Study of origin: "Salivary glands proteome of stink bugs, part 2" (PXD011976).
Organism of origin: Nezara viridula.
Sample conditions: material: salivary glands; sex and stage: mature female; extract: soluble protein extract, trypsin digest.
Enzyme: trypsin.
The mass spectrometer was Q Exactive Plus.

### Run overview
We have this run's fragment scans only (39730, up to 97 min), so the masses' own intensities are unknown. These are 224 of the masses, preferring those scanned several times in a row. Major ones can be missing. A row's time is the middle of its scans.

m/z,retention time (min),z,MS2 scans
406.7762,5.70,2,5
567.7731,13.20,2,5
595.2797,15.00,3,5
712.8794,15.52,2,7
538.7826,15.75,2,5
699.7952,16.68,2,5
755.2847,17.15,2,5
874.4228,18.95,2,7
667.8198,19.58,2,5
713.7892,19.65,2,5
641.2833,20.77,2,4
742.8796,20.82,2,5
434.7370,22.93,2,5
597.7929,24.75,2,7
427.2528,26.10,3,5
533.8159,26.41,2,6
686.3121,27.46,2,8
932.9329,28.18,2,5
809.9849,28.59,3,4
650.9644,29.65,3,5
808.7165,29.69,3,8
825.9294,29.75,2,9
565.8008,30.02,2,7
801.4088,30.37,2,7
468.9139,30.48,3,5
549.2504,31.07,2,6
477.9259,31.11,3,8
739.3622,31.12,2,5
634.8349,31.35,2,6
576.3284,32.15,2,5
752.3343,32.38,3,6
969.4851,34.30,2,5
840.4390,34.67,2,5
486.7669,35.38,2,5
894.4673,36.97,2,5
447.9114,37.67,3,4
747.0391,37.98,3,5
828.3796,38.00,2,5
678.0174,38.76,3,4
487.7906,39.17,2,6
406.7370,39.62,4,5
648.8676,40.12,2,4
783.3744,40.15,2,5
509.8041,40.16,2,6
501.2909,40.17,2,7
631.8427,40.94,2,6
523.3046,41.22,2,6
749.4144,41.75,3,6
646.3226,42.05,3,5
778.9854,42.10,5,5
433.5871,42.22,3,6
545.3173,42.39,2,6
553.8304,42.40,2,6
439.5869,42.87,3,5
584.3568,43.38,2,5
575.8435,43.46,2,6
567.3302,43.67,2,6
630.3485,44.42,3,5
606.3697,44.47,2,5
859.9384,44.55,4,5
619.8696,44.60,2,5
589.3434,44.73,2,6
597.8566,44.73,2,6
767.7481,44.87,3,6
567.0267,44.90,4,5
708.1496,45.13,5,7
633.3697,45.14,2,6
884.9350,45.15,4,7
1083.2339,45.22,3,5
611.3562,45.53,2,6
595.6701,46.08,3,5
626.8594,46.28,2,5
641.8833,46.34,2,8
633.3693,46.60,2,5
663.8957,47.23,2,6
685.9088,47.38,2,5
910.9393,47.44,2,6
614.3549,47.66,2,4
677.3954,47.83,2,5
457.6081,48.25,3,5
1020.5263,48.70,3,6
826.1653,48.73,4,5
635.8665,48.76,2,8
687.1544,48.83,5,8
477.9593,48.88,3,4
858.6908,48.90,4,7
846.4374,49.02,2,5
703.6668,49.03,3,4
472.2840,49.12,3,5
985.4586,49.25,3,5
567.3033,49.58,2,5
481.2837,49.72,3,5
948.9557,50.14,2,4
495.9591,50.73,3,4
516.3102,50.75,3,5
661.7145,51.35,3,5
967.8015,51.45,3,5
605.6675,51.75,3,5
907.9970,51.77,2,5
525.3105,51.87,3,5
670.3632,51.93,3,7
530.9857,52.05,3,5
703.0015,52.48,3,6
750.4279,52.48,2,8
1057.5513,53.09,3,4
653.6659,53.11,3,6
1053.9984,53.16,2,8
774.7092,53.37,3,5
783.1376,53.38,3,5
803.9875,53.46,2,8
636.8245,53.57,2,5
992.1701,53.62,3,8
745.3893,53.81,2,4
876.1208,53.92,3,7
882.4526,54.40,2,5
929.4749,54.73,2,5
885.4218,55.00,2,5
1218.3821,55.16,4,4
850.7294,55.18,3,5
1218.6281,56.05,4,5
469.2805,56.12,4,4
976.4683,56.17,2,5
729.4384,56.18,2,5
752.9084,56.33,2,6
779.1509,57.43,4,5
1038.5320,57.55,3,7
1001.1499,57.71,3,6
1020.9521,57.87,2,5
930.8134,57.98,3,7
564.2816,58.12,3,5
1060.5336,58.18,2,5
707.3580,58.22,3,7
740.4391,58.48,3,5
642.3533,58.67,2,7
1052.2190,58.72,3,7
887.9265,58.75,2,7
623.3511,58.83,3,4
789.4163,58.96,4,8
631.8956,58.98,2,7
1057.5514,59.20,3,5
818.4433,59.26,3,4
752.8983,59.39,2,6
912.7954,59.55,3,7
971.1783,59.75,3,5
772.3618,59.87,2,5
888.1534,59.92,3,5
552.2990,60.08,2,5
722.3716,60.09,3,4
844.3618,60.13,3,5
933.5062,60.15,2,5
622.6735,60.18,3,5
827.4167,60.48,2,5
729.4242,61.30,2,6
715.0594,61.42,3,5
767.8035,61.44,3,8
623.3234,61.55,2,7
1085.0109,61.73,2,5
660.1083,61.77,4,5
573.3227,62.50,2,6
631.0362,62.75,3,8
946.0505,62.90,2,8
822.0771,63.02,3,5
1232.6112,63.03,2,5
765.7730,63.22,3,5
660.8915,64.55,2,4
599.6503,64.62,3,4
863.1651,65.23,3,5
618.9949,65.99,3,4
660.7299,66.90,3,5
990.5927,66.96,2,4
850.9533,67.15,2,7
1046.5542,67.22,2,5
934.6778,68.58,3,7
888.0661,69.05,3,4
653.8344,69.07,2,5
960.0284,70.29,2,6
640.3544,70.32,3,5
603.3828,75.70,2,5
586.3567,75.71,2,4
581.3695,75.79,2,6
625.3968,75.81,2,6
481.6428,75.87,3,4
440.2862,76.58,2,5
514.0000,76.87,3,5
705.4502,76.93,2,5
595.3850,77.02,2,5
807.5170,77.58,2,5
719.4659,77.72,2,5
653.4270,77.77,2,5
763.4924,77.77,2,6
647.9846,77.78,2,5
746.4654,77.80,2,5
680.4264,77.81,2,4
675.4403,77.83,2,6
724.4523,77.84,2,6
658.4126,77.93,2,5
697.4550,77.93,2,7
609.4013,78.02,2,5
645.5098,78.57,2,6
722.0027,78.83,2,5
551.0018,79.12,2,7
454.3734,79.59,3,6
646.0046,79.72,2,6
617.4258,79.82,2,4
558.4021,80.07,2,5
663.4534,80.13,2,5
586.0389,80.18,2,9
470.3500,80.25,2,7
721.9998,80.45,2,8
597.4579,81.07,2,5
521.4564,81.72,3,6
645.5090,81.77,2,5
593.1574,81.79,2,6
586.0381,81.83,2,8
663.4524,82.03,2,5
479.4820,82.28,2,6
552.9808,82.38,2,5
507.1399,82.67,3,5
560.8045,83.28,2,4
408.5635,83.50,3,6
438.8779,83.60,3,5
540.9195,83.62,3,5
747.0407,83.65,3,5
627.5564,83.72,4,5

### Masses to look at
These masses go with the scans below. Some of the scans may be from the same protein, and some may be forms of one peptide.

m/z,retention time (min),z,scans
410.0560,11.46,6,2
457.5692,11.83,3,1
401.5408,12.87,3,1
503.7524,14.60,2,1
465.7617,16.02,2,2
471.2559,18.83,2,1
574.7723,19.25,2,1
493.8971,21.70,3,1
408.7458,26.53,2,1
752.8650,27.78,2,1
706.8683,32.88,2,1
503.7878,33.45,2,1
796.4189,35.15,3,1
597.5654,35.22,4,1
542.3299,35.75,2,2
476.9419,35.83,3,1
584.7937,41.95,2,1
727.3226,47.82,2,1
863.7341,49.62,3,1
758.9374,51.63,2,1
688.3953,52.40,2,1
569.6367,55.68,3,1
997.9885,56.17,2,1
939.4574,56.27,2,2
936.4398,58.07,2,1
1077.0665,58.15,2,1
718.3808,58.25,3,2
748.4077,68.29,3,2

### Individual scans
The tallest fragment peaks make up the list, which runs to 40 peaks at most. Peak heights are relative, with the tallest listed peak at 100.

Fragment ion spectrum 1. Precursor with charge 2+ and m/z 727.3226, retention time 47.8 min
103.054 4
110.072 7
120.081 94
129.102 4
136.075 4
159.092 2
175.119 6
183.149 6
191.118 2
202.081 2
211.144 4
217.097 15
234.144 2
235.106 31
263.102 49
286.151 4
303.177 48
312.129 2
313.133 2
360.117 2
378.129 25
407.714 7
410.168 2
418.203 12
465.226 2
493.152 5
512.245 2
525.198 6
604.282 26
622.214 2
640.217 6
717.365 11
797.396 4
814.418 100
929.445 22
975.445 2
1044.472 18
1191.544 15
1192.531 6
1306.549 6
Candidate peptides:
  FDFDDPIWDQR | firm
From: Sidoreflexin (NEZAVI_LOCUS8907, A0A9P0MQY5)
Peak labels: {"814.42": "y6+", "120.08": "immonium F", "263.10": "b2+", "303.18": "y2+", "235.11": "a2+", "604.28": "y4+", "378.13": "internal DFD", "929.45": "y7+", "1044.47": "y8+", "1191.54": "y9+", "418.20": "y3+", "717.37": "y5+", "407.71": "y6++", "183.15": "internal PI-CO", "525.20": "b4+", "175.12": "y1+", "640.22": "b5+", "493.15": "internal DFDD", "286.15": "y2-NH3+", "797.40": "y6-NH3+", "211.14": "internal PI", "512.25": "internal DPIW", "410.17": "b3+", "465.23": "y7++", "622.21": "b5-H2O+", "159.09": "immonium W"}

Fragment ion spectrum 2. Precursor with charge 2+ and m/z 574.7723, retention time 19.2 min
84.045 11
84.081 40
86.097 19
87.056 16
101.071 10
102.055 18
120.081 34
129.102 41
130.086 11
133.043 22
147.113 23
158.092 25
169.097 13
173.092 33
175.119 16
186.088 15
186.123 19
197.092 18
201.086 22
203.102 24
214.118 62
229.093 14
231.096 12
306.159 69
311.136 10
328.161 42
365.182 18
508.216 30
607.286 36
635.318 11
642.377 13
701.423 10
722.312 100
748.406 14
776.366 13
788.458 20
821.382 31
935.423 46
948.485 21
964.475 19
Candidate peptides:
  VNNVDVSDMR | firm
From: PDZ and LIM domain protein Zasp (NEZAVI_LOCUS10999, A0A9P0MSX1)
Peak labels: {"722.31": "y6+", "306.16": "y2+", "214.12": "b2+", "935.42": "y8+", "328.16": "b3+", "607.29": "y5+", "821.38": "y7+", "508.22": "y4+", "158.09": "y1-NH3+", "186.12": "a2+", "197.09": "b2-NH3+", "175.12": "y1+", "87.06": "immonium N", "229.09": "internal NN", "311.14": "b3-NH3+"}

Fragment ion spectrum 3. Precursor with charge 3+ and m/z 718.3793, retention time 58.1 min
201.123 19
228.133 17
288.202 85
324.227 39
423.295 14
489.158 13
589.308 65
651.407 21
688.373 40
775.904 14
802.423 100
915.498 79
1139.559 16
Candidate peptides:
  EVPLLVSGGDDGVINVWDLR | good
From: Glutamate-rich WD repeat-containing protein 1 (NEZAVI_LOCUS7610, A0A9P0ML81)
Peak labels: {"802.42": "y6+", "288.20": "y2+", "915.50": "y7+", "589.31": "y4+", "688.37": "y5+", "324.23": "internal PLL", "651.41": "b6+", "201.12": "a2+", "228.13": "internal IN", "1139.56": "b12+", "423.30": "internal VPLL"}

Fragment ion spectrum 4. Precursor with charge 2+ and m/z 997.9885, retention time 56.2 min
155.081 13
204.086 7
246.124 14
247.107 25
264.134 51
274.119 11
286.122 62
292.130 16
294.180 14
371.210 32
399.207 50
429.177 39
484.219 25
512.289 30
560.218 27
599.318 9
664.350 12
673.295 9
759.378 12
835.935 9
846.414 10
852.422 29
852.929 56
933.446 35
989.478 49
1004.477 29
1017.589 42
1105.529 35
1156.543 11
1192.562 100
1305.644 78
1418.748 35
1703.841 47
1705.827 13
Candidate peptides:
  QYPGMIISTASSGFNFFK | firm
From: Glutamate-rich WD repeat-containing protein 1 (NEZAVI_LOCUS7610, A0A9P0ML81)
Peak labels: {"1192.56": "y11+", "1305.64": "y12+", "286.12": "internal PGM", "852.93": "y16++ 13C", "264.13": "a2+", "399.21": "internal PGMI", "989.48": "prec-NH3++", "1703.84": "y16+", "429.18": "b4-NH3+", "1105.53": "y10+", "933.45": "y8+", "512.29": "internal PGMII", "852.42": "y16++", "1004.48": "y9+", "560.22": "b5-NH3+", "292.13": "b2+", "294.18": "y2+", "155.08": "internal PG", "759.38": "y6+", "274.12": "b2-H2O+", "846.41": "y7+", "599.32": "internal PGMIIS", "673.30": "b6-NH3+"}

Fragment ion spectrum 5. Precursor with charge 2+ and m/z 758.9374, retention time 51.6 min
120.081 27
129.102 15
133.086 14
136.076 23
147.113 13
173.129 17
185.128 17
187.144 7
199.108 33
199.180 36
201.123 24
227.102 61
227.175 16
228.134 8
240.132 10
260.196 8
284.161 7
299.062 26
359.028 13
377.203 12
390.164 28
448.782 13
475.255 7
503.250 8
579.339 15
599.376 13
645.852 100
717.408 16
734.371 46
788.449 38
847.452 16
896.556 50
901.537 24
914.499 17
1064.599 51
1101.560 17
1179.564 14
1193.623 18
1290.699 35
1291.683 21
Candidate peptides:
  ILPEYLAQLVTEK | firm
From: Apoptosis-inducing factor 1, mitochondrial (NEZAVI_LOCUS4315, A0A9P0EEL4)
Peak labels: {"645.85": "y11++", "227.10": "internal PE", "1064.60": "y9+", "788.45": "y7+", "199.18": "a2+", "1290.70": "y11+", "199.11": "internal PE-CO", "390.16": "internal PEY", "901.54": "y8+", "201.12": "internal VT", "136.08": "immonium Y", "173.13": "internal VT-CO", "185.13": "internal LA", "717.41": "y6+", "227.18": "b2+", "129.10": "y1-H2O+", "147.11": "y1+", "377.20": "y3+", "503.25": "internal LPEY"}

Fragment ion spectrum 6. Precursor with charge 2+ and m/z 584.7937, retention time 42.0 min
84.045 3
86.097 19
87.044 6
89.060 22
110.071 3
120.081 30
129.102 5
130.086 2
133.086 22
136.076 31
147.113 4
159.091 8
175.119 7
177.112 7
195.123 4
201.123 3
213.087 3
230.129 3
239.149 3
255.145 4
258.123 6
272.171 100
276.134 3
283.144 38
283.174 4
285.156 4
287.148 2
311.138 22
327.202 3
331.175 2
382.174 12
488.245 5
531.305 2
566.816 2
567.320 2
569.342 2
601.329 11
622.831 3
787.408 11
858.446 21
Candidate peptides:
  YFAWITDPR | firm
From: Sidoreflexin (NEZAVI_LOCUS8907, A0A9P0MQY5)
Peak labels: {"272.17": "y2+", "283.14": "a2+", "136.08": "immonium Y", "120.08": "immonium F", "311.14": "b2+", "858.45": "y7+", "86.10": "immonium L/I", "382.17": "b3+", "601.33": "y5+", "787.41": "y6+", "159.09": "immonium W", "175.12": "y1+", "258.12": "internal AW", "488.25": "y4+", "255.15": "y2-NH3+", "213.09": "internal DP", "230.13": "internal AW-CO"}

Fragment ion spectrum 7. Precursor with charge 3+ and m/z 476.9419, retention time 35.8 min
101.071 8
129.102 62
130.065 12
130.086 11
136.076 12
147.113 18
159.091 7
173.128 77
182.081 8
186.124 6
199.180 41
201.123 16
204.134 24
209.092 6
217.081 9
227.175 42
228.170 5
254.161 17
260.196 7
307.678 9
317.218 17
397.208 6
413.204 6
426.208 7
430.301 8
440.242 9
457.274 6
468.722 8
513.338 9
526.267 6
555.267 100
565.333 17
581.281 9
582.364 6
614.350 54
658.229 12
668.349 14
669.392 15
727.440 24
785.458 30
Candidate peptides:
  TVTDVKPEWLLK | good
From: RNA helicase (NEZAVI_LOCUS83, A0A9P0DYJ0)
Peak labels: {"173.13": "a2+", "129.10": "y1-H2O+", "785.46": "y6+", "147.11": "y1+", "201.12": "b2+", "130.09": "y1-NH3+", "260.20": "y2+", "159.09": "immonium W", "457.27": "y7++", "526.27": "internal PEWL"}

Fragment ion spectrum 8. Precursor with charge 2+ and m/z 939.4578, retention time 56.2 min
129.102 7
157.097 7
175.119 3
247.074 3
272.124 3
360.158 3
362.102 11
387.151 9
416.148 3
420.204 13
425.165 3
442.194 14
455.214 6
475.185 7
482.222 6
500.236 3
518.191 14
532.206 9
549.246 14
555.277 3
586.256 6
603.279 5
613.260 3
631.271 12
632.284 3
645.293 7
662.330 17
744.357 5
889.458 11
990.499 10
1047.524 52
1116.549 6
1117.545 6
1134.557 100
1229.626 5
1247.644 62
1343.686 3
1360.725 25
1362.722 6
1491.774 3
Candidate peptides:
  GVDDMLLSGTNILENMR | firm
From: Golgi SNAP receptor complex member 2 (NEZAVI_LOCUS11937, A0A9P0MSF8)
Peak labels: {"1134.56": "y10+", "1247.64": "y11+", "1047.52": "y9+", "1360.73": "y12+", "662.33": "y5+", "549.25": "y4+", "518.19": "b5+", "420.20": "y3+", "631.27": "b6+", "889.46": "y7+", "362.10": "internal DDM", "990.50": "y8+", "387.15": "b4+", "475.19": "internal DDML", "645.29": "y5-NH3+", "129.10": "a2+", "157.10": "b2+", "1117.55": "y10-NH3+", "1116.55": "y10-H2O+", "603.28": "a6+", "744.36": "b7+", "1229.63": "y11-H2O+", "175.12": "y1+", "360.16": "internal DML", "247.07": "internal DM", "272.12": "b3+", "1491.77": "y13+", "613.26": "b6-H2O+", "1343.69": "y12-NH3+"}

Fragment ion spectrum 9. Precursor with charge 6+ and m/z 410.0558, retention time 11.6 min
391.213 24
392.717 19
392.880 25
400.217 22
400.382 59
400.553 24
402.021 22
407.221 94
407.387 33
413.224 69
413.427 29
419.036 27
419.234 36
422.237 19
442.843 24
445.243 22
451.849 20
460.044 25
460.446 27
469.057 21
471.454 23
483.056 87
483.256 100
Candidate peptides: none found

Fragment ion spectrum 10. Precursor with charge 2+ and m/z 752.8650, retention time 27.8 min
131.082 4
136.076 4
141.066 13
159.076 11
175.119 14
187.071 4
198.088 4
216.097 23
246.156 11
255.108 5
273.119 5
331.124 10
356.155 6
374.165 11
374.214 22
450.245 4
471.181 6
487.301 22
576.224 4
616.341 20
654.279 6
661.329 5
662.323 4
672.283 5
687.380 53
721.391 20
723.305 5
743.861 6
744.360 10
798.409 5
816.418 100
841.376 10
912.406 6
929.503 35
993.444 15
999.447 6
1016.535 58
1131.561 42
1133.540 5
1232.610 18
Candidate peptides:
  GTNTDSIEAEIQAR | firm
From: Golgi SNAP receptor complex member 2 (NEZAVI_LOCUS11937, A0A9P0MSF8)
Peak labels: {"816.42": "y7+", "1016.54": "y9+", "687.38": "y6+", "1131.56": "y10+", "929.50": "y8+", "216.10": "internal TN", "487.30": "y4+", "374.21": "y3+", "616.34": "y5+", "1232.61": "y11+", "175.12": "y1+", "141.07": "b2-H2O+", "159.08": "b2+", "374.17": "b4+", "246.16": "y2+", "331.12": "internal NTD", "744.36": "prec-H2O++ 13C", "471.18": "b5-H2O+", "743.86": "prec-H2O++", "356.16": "b4-H2O+", "672.28": "b7-NH3+", "798.41": "y7-H2O+", "255.11": "b3-H2O+", "273.12": "b3+", "131.08": "a2+", "198.09": "internal TN-H2O", "576.22": "b6+"}

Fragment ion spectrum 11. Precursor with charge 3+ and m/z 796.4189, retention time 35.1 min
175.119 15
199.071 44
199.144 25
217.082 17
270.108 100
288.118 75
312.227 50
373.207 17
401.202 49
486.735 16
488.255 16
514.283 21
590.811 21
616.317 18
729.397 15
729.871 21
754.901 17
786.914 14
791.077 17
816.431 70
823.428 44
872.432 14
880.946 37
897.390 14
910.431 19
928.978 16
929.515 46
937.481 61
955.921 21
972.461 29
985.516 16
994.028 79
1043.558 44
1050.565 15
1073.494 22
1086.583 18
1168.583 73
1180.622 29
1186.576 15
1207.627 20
Candidate peptides:
  DTAILIDHSLQHNLSLQNAQR | firm
From: Golgi SNAP receptor complex member 2 (NEZAVI_LOCUS11937, A0A9P0MSF8)
Peak labels: {"270.11": "b3-H2O+", "994.03": "y17++", "288.12": "b3+", "816.43": "y7+", "937.48": "y16++", "401.20": "b4+", "929.52": "y8+", "823.43": "y14++", "199.07": "b2-H2O+", "1043.56": "y9+", "880.95": "y15++", "1180.62": "y10+", "514.28": "b5+", "590.81": "y10++", "729.87": "b13++", "1207.63": "b11+", "616.32": "y5+", "217.08": "b2+", "373.21": "a4+", "754.90": "y13++", "985.52": "y17-NH3++", "928.98": "y16-NH3++", "488.26": "y4+", "175.12": "y1+", "729.40": "y6+", "1050.57": "y18++", "872.43": "y15-NH3++"}

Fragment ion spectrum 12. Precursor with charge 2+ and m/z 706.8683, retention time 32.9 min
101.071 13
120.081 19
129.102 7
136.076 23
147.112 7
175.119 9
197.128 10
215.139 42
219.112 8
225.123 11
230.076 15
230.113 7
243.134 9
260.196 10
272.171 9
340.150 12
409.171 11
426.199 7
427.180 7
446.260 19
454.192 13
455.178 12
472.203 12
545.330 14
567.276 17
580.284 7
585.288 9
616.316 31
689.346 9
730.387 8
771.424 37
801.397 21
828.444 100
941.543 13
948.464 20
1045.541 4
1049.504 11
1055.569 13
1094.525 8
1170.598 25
Candidate peptides:
  EIDNLGPEVGELK | firm
From: RNA helicase (NEZAVI_LOCUS83, A0A9P0DYJ0)
Peak labels: {"828.44": "y8+", "215.14": "a2+", "771.42": "y7+", "1170.60": "y11+", "446.26": "y4+", "567.28": "b5-H2O+", "230.08": "internal DN", "545.33": "y5+", "454.19": "b4-H2O+", "1055.57": "y10+", "472.20": "b4+", "455.18": "b4-NH3+", "340.15": "b3-H2O+", "225.12": "b2-H2O+", "260.20": "y2+", "243.13": "b2+", "585.29": "b5+", "129.10": "y1-H2O+", "147.11": "y1+"}

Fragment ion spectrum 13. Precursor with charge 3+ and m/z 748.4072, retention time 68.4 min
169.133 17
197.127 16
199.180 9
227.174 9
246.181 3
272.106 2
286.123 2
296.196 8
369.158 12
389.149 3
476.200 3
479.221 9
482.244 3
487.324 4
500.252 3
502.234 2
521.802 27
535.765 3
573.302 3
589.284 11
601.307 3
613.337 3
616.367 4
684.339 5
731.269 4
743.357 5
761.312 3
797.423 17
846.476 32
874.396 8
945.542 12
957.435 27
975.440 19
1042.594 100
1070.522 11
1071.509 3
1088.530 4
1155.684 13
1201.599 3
Candidate peptides:
  ILMC[Carbamidomethyl]APGMTILPVVMEQLVK | firm
From: Sidoreflexin (NEZAVI_LOCUS8907, A0A9P0MQY5)
Peak labels: {"1042.59": "y9+", "846.48": "y7+", "957.44": "b9-H2O+", "521.80": "y9++", "975.44": "b9+", "169.13": "internal PV-CO", "197.13": "internal PV", "1155.68": "y10+", "945.54": "y8+", "589.28": "b5+", "1070.52": "b10-H2O+", "199.18": "a2+", "227.17": "b2+", "874.40": "b8+", "296.20": "internal PVV", "684.34": "internal PVVMEQ", "743.36": "b7+", "487.32": "y4+", "1088.53": "b10+", "616.37": "y5+", "389.15": "internal MEQ", "246.18": "y2+", "476.20": "internal LMC[Carbamidomethyl]A", "1201.60": "b11+", "500.25": "internal PGMTI", "613.34": "internal PGMTIL", "502.23": "internal MEQL", "286.12": "internal PGM"}

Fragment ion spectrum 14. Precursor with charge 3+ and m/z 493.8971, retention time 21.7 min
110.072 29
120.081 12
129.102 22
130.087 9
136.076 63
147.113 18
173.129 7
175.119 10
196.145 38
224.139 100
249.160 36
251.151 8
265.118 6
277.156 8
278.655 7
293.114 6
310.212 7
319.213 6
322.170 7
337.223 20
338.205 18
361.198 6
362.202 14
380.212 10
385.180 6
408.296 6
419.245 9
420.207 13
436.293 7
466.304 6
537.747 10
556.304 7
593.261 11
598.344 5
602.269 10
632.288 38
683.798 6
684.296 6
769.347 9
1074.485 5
Candidate peptides:
  LYESAFHPDTGDK | firm
From: Sidoreflexin (NEZAVI_LOCUS8907, A0A9P0MQY5)
Peak labels: {"136.08": "immonium Y", "632.29": "y6+", "249.16": "a2+", "110.07": "immonium H", "129.10": "y1-H2O+", "147.11": "y1+", "420.21": "y4+", "120.08": "immonium F", "593.26": "y11-H2O++", "537.75": "y10++", "602.27": "y11++", "130.09": "y1-NH3+", "769.35": "y7+", "277.16": "b2+", "265.12": "internal YE-CO", "684.30": "y12++ 13C", "385.18": "y7++", "683.80": "y12++", "293.11": "internal YE", "1074.49": "y10+"}

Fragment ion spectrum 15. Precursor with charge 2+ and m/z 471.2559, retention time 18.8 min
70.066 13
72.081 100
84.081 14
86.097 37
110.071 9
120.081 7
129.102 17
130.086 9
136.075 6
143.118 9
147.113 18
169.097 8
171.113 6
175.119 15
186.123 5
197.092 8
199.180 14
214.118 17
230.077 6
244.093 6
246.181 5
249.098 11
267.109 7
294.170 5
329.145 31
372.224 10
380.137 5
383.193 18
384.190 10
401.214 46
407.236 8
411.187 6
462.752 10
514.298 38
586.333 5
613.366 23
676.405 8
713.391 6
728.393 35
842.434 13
Candidate peptides:
  VNDVIPER | firm
From: Sidoreflexin (NEZAVI_LOCUS8907, A0A9P0MQY5)
Peak labels: {"72.08": "immonium V", "401.21": "y3+", "514.30": "y4+", "86.10": "immonium L/I", "728.39": "y6+", "329.15": "b3+", "613.37": "y5+", "214.12": "b2+", "175.12": "y1+", "842.43": "y7+", "70.07": "immonium P", "384.19": "y3-NH3+", "197.09": "b2-NH3+", "230.08": "internal ND", "411.19": "b4-NH3+", "186.12": "a2+"}

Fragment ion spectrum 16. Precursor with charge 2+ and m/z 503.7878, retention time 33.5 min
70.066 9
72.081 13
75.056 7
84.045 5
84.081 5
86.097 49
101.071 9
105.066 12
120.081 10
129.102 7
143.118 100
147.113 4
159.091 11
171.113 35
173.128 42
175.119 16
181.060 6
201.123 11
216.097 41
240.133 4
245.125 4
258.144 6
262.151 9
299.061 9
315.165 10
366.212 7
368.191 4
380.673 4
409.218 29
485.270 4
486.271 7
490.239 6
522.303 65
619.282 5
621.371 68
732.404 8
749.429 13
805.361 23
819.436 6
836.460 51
Candidate peptides:
  GISQVIFSR | firm
From: Sidoreflexin (NEZAVI_LOCUS8907, A0A9P0MQY5)
Peak labels: {"143.12": "a2+", "621.37": "y5+", "522.30": "y4+", "836.46": "y7+", "86.10": "immonium L/I", "173.13": "internal IS-CO", "216.10": "internal SQ", "171.11": "b2+", "409.22": "y3+", "175.12": "y1+", "72.08": "immonium V", "749.43": "y6+", "201.12": "internal IS", "120.08": "immonium F", "315.17": "internal SQV", "262.15": "y2+", "101.07": "immonium Q", "732.40": "y6-NH3+", "366.21": "y6-H2O++", "258.14": "b3+", "819.44": "y7-NH3+", "84.05": "immonium Q-NH3", "368.19": "b4-H2O+", "485.27": "b5+", "240.13": "b3-H2O+", "245.13": "y2-NH3+"}

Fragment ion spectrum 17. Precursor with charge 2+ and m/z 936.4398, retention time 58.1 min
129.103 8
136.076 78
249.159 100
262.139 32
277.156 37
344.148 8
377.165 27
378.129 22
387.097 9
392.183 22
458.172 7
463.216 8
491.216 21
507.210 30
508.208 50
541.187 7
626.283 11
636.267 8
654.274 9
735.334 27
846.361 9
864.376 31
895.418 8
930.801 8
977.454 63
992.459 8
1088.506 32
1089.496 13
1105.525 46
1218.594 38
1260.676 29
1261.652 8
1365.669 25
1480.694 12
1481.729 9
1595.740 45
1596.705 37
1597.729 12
Candidate peptides:
  YLDDFLQLENIMDDK | firm
From: Apoptosis-inducing factor 1, mitochondrial (NEZAVI_LOCUS4315, A0A9P0EEL4)
Peak labels: {"249.16": "a2+", "136.08": "immonium Y", "977.45": "y8+", "508.21": "y4+", "1105.53": "y9+", "1595.74": "y13+", "1218.59": "y10+", "277.16": "b2+", "262.14": "y2+", "1088.51": "y9-NH3+", "864.38": "y7+", "507.21": "b4+", "377.17": "y3+", "735.33": "y6+", "1365.67": "y11+", "378.13": "internal DDF", "392.18": "b3+", "491.22": "internal LDDF", "1480.69": "y12+", "626.28": "a5+", "846.36": "y7-H2O+", "654.27": "b5+", "636.27": "b5-H2O+", "129.10": "y1-H2O+", "895.42": "b7+"}

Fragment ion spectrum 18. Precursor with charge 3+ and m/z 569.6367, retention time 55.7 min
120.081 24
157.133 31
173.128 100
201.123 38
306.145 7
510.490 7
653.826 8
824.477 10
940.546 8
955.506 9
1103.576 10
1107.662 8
Candidate peptides:
  SLVTGFFMQVAHLEK | good
From: RNA helicase (NEZAVI_LOCUS83, A0A9P0DYJ0)
Peak labels: {"173.13": "a2+", "201.12": "b2+", "120.08": "immonium F", "824.48": "y7+", "955.51": "y8+", "653.83": "y11++", "306.15": "internal TGF"}

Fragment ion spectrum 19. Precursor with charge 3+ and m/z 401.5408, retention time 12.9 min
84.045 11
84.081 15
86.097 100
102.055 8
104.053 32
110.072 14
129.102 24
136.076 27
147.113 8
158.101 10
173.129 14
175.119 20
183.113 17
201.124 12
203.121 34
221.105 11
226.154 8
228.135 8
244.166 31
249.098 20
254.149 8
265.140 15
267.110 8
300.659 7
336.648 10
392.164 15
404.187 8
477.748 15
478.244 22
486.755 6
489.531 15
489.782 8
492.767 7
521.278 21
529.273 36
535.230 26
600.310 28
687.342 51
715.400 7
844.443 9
Candidate peptides:
  MVQEVDKEPK | firm
From: PDZ and LIM domain protein Zasp (NEZAVI_LOCUS10999, A0A9P0MSX1)
Peak labels: {"203.12": "a2+", "104.05": "immonium M", "244.17": "y2+", "129.10": "y1-H2O+", "478.24": "y8-NH3++", "477.75": "y8-H2O++", "84.08": "immonium K-NH3", "84.05": "immonium E-H2O", "844.44": "y7+", "147.11": "y1+", "102.06": "immonium E", "226.15": "y2-H2O+", "715.40": "y6+", "486.76": "y8++"}

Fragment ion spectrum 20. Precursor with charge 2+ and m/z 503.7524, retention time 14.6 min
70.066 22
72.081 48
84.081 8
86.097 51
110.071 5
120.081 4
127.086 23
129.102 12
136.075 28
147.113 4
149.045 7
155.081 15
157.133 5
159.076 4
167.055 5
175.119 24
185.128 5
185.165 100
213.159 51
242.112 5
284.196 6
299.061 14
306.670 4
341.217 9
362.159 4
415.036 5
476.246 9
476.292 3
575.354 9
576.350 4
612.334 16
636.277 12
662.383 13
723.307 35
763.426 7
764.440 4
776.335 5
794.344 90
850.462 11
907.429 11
Candidate peptides:
  VLASC[Carbamidomethyl]SVDR | firm
From: Glutamate-rich WD repeat-containing protein 1 (NEZAVI_LOCUS7610, A0A9P0ML81)
Peak labels: {"185.17": "a2+", "794.34": "y7+", "86.10": "immonium L/I", "213.16": "b2+", "72.08": "immonium V", "723.31": "y6+", "175.12": "y1+", "636.28": "y5+", "907.43": "y8+", "476.25": "y4+", "284.20": "b3+", "185.13": "internal LA", "776.34": "y7-H2O+", "157.13": "internal LA-CO", "362.16": "y6++", "159.08": "internal AS"}
Further peaks fit a co-eluting peptide: GPSTSVTVTR, 2+, precursor 502.77. Ions: b2+ 155.08, b3+ 242.11, y5+ 575.35, y6+ 662.38, y7+ 763.43, y8+ 850.46

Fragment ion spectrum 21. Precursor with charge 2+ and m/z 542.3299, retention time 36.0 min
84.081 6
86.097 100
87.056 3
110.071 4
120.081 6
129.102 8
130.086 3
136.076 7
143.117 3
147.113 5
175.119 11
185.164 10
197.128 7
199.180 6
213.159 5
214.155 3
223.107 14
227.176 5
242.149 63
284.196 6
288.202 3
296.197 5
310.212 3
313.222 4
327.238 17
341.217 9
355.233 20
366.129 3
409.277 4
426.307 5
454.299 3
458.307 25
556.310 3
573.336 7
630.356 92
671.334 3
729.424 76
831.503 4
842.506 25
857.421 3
Candidate peptides:
  AGLLVGDAVIR | firm
From: PDZ and LIM domain protein Zasp (NEZAVI_LOCUS10999, A0A9P0MSX1)
Peak labels: {"86.10": "immonium L/I", "630.36": "y6+", "729.42": "y7+", "242.15": "b3+", "842.51": "y8+", "458.31": "y4+", "355.23": "b4+", "327.24": "a4+", "175.12": "y1+", "185.16": "internal LV-CO", "573.34": "y5+", "284.20": "internal GLL", "199.18": "internal LL-CO", "213.16": "internal LV", "227.18": "internal LL", "426.31": "a5+", "288.20": "y2+", "556.31": "y5-NH3+", "454.30": "b5+", "214.16": "a3+"}

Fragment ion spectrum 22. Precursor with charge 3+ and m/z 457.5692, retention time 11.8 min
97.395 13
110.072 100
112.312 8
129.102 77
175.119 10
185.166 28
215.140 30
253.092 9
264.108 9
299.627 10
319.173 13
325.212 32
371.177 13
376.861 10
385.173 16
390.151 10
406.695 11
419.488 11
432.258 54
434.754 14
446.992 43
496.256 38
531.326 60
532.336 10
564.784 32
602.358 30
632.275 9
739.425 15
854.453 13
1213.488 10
Candidate peptides:
  IEHHDHAVLSGR | firm
From: Apoptosis-inducing factor 1, mitochondrial (NEZAVI_LOCUS4315, A0A9P0EEL4)
Peak labels: {"110.07": "immonium H", "531.33": "y5+", "432.26": "y4+", "496.26": "y9++", "564.78": "y10++", "602.36": "y6+", "215.14": "a2+", "385.17": "b6++", "739.43": "y7+", "854.45": "y8+", "319.17": "y3+", "175.12": "y1+", "390.15": "internal HHD", "376.86": "y10+++", "632.28": "b5+", "253.09": "internal HD"}

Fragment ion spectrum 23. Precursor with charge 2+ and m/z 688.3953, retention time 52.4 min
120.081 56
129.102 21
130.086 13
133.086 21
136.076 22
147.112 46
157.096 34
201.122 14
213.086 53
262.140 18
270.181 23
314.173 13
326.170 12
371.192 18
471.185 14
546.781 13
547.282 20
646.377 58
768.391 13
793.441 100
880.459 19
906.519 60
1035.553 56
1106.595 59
Candidate peptides:
  VGLAEIFGTELVK | firm
From: Protein CLP1 homolog (NEZAVI_LOCUS14119, A0A9P0HQW1)
Peak labels: {"793.44": "y7+", "906.52": "y8+", "1106.60": "y10+", "646.38": "y6+", "120.08": "immonium F", "1035.55": "y9+", "147.11": "y1+", "157.10": "b2+", "270.18": "b3+", "129.10": "a2+", "371.19": "internal GLAE", "130.09": "y1-NH3+"}

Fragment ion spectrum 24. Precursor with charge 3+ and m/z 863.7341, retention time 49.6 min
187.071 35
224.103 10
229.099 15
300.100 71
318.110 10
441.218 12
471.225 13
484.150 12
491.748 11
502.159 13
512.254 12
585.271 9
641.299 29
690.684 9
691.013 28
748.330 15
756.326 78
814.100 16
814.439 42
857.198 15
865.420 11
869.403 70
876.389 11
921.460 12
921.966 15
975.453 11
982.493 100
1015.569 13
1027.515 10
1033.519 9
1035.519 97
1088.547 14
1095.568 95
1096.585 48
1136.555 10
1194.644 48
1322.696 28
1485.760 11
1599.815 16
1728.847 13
Candidate peptides:
  EGMSDPMLENYQVILLDEAHER | firm
From: RNA helicase (NEZAVI_LOCUS83, A0A9P0DYJ0)
Peak labels: {"982.49": "y8+", "1035.52": "y17++", "1095.57": "y9+", "756.33": "y6+", "300.10": "b3-H2O+", "869.40": "y7+", "1194.64": "y10+", "187.07": "b2+", "641.30": "y5+", "1322.70": "y11+", "1599.82": "y13+", "921.97": "y15++ 13C", "748.33": "internal PMLENY", "229.10": "internal PM", "502.16": "b5-H2O+", "1728.85": "y14+", "471.23": "internal PMLE", "921.46": "y15++", "512.25": "y4+", "441.22": "y3+", "1485.76": "y12+", "491.75": "y8++", "318.11": "b3+", "1136.56": "y19++", "585.27": "internal PMLEN"}

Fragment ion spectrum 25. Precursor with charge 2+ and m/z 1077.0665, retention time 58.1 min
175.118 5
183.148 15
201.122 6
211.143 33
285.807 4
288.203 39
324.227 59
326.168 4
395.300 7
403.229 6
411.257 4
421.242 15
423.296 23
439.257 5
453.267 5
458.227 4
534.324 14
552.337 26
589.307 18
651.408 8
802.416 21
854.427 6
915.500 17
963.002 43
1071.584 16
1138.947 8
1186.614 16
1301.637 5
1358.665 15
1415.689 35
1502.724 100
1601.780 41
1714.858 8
The same neutral mass as scan 3, at another charge and at about the same time. Shared peaks include scan 3's b6+, y2+, y4+, y6+ and y7+.
Candidate peptides:
  EVPLLVSGGDDGVINVWDLR | firm
From: Glutamate-rich WD repeat-containing protein 1 (NEZAVI_LOCUS7610, A0A9P0ML81)
Peak labels: {"1502.72": "y14+", "324.23": "internal PLL", "963.00": "y18++", "1601.78": "y15+", "288.20": "y2+", "1415.69": "y13+", "211.14": "internal PL", "552.34": "b5+", "423.30": "internal VPLL", "802.42": "y6+", "589.31": "y4+", "915.50": "y7+", "1186.61": "y10+", "1071.58": "y9+", "421.24": "b4-H2O+", "183.15": "internal PL-CO", "1358.67": "y12+", "534.32": "b5-H2O+", "1714.86": "y16+", "651.41": "b6+", "201.12": "a2+", "403.23": "y3+", "175.12": "y1+", "1301.64": "y11+", "439.26": "b4+", "326.17": "b3+", "411.26": "a4+"}

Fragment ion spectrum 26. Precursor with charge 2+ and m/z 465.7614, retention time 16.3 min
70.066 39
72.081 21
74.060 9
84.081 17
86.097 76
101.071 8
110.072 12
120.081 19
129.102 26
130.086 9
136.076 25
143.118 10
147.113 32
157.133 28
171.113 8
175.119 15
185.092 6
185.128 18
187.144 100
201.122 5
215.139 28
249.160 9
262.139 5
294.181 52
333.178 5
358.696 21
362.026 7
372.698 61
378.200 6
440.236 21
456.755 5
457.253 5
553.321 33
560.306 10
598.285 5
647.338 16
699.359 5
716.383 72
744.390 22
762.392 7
Candidate peptides:
  TLYLQHR | good
From: Sidoreflexin (NEZAVI_LOCUS8907, A0A9P0MQY5)
Peak labels: {"187.14": "a2+", "86.10": "immonium L/I", "716.38": "y5+", "553.32": "y4+", "215.14": "b2+", "136.08": "immonium Y", "358.70": "y5++", "440.24": "y3+", "175.12": "y1+", "110.07": "immonium H", "74.06": "a1+", "101.07": "immonium Q", "378.20": "b3+", "699.36": "y5-NH3+", "457.25": "prec-H2O++ 13C", "456.76": "prec-H2O++"}

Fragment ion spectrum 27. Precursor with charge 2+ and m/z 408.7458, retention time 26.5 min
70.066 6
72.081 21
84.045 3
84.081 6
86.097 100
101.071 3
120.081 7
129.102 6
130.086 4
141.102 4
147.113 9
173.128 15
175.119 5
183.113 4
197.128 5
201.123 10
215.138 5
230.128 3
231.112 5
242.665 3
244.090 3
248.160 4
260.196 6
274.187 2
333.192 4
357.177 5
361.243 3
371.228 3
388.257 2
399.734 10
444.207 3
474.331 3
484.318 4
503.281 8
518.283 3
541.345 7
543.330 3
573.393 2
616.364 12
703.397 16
Candidate peptides:
  LSIDQLK | firm
From: Golgi SNAP receptor complex member 2 (NEZAVI_LOCUS11937, A0A9P0MSF8)
Peak labels: {"86.10": "immonium L/I", "703.40": "y6+", "173.13": "a2+", "616.36": "y5+", "201.12": "b2+", "399.73": "prec-H2O++", "147.11": "y1+", "503.28": "y4+", "129.10": "y1-H2O+", "84.08": "immonium K-NH3", "260.20": "y2+", "357.18": "internal IDQ", "130.09": "y1-NH3+", "183.11": "b2-H2O+", "371.23": "y3-NH3+", "444.21": "internal SIDQ", "84.05": "immonium Q-NH3", "101.07": "immonium Q", "244.09": "internal DQ", "388.26": "y3+"}

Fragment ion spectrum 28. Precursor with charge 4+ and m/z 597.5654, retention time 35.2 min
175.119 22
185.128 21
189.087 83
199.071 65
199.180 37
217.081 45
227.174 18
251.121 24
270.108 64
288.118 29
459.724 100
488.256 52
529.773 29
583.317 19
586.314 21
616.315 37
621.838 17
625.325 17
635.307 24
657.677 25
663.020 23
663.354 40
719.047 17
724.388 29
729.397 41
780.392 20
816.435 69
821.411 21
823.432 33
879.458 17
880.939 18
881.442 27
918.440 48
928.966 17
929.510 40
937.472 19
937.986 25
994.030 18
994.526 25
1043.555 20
The same neutral mass as scan 11, in a different charge state and at about the same time. Recurring here: scan 11's y6+, y7+, y8+, y9+, y14++, y15++, y16++ and y17++.
Candidate peptides:
  DTAILIDHSLQHNLSLQNAQR | firm
From: Golgi SNAP receptor complex member 2 (NEZAVI_LOCUS11937, A0A9P0MSF8)
Peak labels: {"189.09": "a2+", "816.44": "y7+", "199.07": "b2-H2O+", "270.11": "b3-H2O+", "488.26": "y4+", "217.08": "b2+", "729.40": "y6+", "663.35": "y17+++ 13C", "929.51": "y8+", "199.18": "internal IL-CO", "616.32": "y5+", "823.43": "y14++", "724.39": "y19+++", "288.12": "b3+", "881.44": "y15++ 13C", "994.53": "y17++ 13C", "663.02": "y17+++", "175.12": "y1+", "185.13": "internal AI", "821.41": "b15-NH3++", "1043.56": "y9+", "937.47": "y16++", "227.17": "internal IL", "880.94": "y15++", "994.03": "y17++", "625.33": "y16+++", "928.97": "y16-NH3++", "879.46": "b8+"}

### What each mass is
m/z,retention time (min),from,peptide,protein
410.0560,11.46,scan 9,unknown,-
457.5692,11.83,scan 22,IEHHDHAVLSGR,"Apoptosis-inducing factor 1, mitochondrial (A0A9P0EEL4)"
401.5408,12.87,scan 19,MVQEVDKEPK,PDZ and LIM domain protein Zasp (A0A9P0MSX1)
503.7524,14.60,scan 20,VLASC[Carbamidomethyl]SVDR,Glutamate-rich WD repeat-containing protein 1 (A0A9P0ML81)
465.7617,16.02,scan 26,TLYLQHR,Sidoreflexin (A0A9P0MQY5)
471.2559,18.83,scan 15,VNDVIPER,Sidoreflexin (A0A9P0MQY5)
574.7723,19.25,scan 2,VNNVDVSDMR,PDZ and LIM domain protein Zasp (A0A9P0MSX1)
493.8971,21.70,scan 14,LYESAFHPDTGDK,Sidoreflexin (A0A9P0MQY5)
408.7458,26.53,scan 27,LSIDQLK,Golgi SNAP receptor complex member 2 (A0A9P0MSF8)
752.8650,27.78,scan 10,GTNTDSIEAEIQAR,Golgi SNAP receptor complex member 2 (A0A9P0MSF8)
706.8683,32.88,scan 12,EIDNLGPEVGELK,RNA helicase (A0A9P0DYJ0)
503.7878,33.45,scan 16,GISQVIFSR,Sidoreflexin (A0A9P0MQY5)
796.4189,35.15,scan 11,DTAILIDHSLQHNLSLQNAQR,Golgi SNAP receptor complex member 2 (A0A9P0MSF8)
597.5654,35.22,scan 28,DTAILIDHSLQHNLSLQNAQR,Golgi SNAP receptor complex member 2 (A0A9P0MSF8)
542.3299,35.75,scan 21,AGLLVGDAVIR,PDZ and LIM domain protein Zasp (A0A9P0MSX1)
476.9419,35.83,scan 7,TVTDVKPEWLLK,RNA helicase (A0A9P0DYJ0)
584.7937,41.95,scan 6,YFAWITDPR,Sidoreflexin (A0A9P0MQY5)
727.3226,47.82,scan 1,FDFDDPIWDQR,Sidoreflexin (A0A9P0MQY5)
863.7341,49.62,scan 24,EGMSDPMLENYQVILLDEAHER,RNA helicase (A0A9P0DYJ0)
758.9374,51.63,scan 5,ILPEYLAQLVTEK,"Apoptosis-inducing factor 1, mitochondrial (A0A9P0EEL4)"
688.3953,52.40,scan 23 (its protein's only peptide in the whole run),VGLAEIFGTELVK,Protein CLP1 homolog (A0A9P0HQW1) (rests on one peptide)
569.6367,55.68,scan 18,SLVTGFFMQVAHLEK,RNA helicase (A0A9P0DYJ0)
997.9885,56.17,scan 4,QYPGMIISTASSGFNFFK,Glutamate-rich WD repeat-containing protein 1 (A0A9P0ML81)
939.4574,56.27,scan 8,GVDDMLLSGTNILENMR,Golgi SNAP receptor complex member 2 (A0A9P0MSF8)
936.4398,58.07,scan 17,YLDDFLQLENIMDDK,"Apoptosis-inducing factor 1, mitochondrial (A0A9P0EEL4)"
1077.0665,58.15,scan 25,EVPLLVSGGDDGVINVWDLR,Glutamate-rich WD repeat-containing protein 1 (A0A9P0ML81)
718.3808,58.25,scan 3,EVPLLVSGGDDGVINVWDLR,Glutamate-rich WD repeat-containing protein 1 (A0A9P0ML81)
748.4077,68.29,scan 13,ILMC[Carbamidomethyl]APGMTILPVVMEQLVK,Sidoreflexin (A0A9P0MQY5)

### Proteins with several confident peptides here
- Scans 1, 6, 13, 14, 15, 16 and 26: 7 peptides of Sidoreflexin (NEZAVI_LOCUS8907, A0A9P0MQY5). These scans cover residues 7-17, 25-33, 50-56, 72-84, 224-252 and 311-318 of its 325 residues.
- Scans 2, 19 and 21: 3 peptides of PDZ and LIM domain protein Zasp (NEZAVI_LOCUS10999, A0A9P0MSX1). These scans cover residues 45-65 and 209-218 of its 1783 residues.
- Scans 3, 4, 20 and 25: 3 peptides of Glutamate-rich WD repeat-containing protein 1 (NEZAVI_LOCUS7610, A0A9P0ML81). These scans cover residues 269-277, 310-329 and 410-427 of its 431 residues.
- Scans 5, 17 and 22: 3 peptides of Apoptosis-inducing factor 1, mitochondrial (NEZAVI_LOCUS4315, A0A9P0EEL4). These scans cover residues 322-336, 376-388 and 485-496 of its 620 residues.
- Scans 7, 12, 18 and 24: 4 peptides of RNA helicase (NEZAVI_LOCUS83, A0A9P0DYJ0). These scans cover residues 174-195, 302-314, 622-636 and 679-690 of its 726 residues.
- Scans 8, 10, 11, 27 and 28: 4 peptides of Golgi SNAP receptor complex member 2 (NEZAVI_LOCUS11937, A0A9P0MSF8). These scans cover residues 27-40, 68-74 and 118-155 of its 215 residues.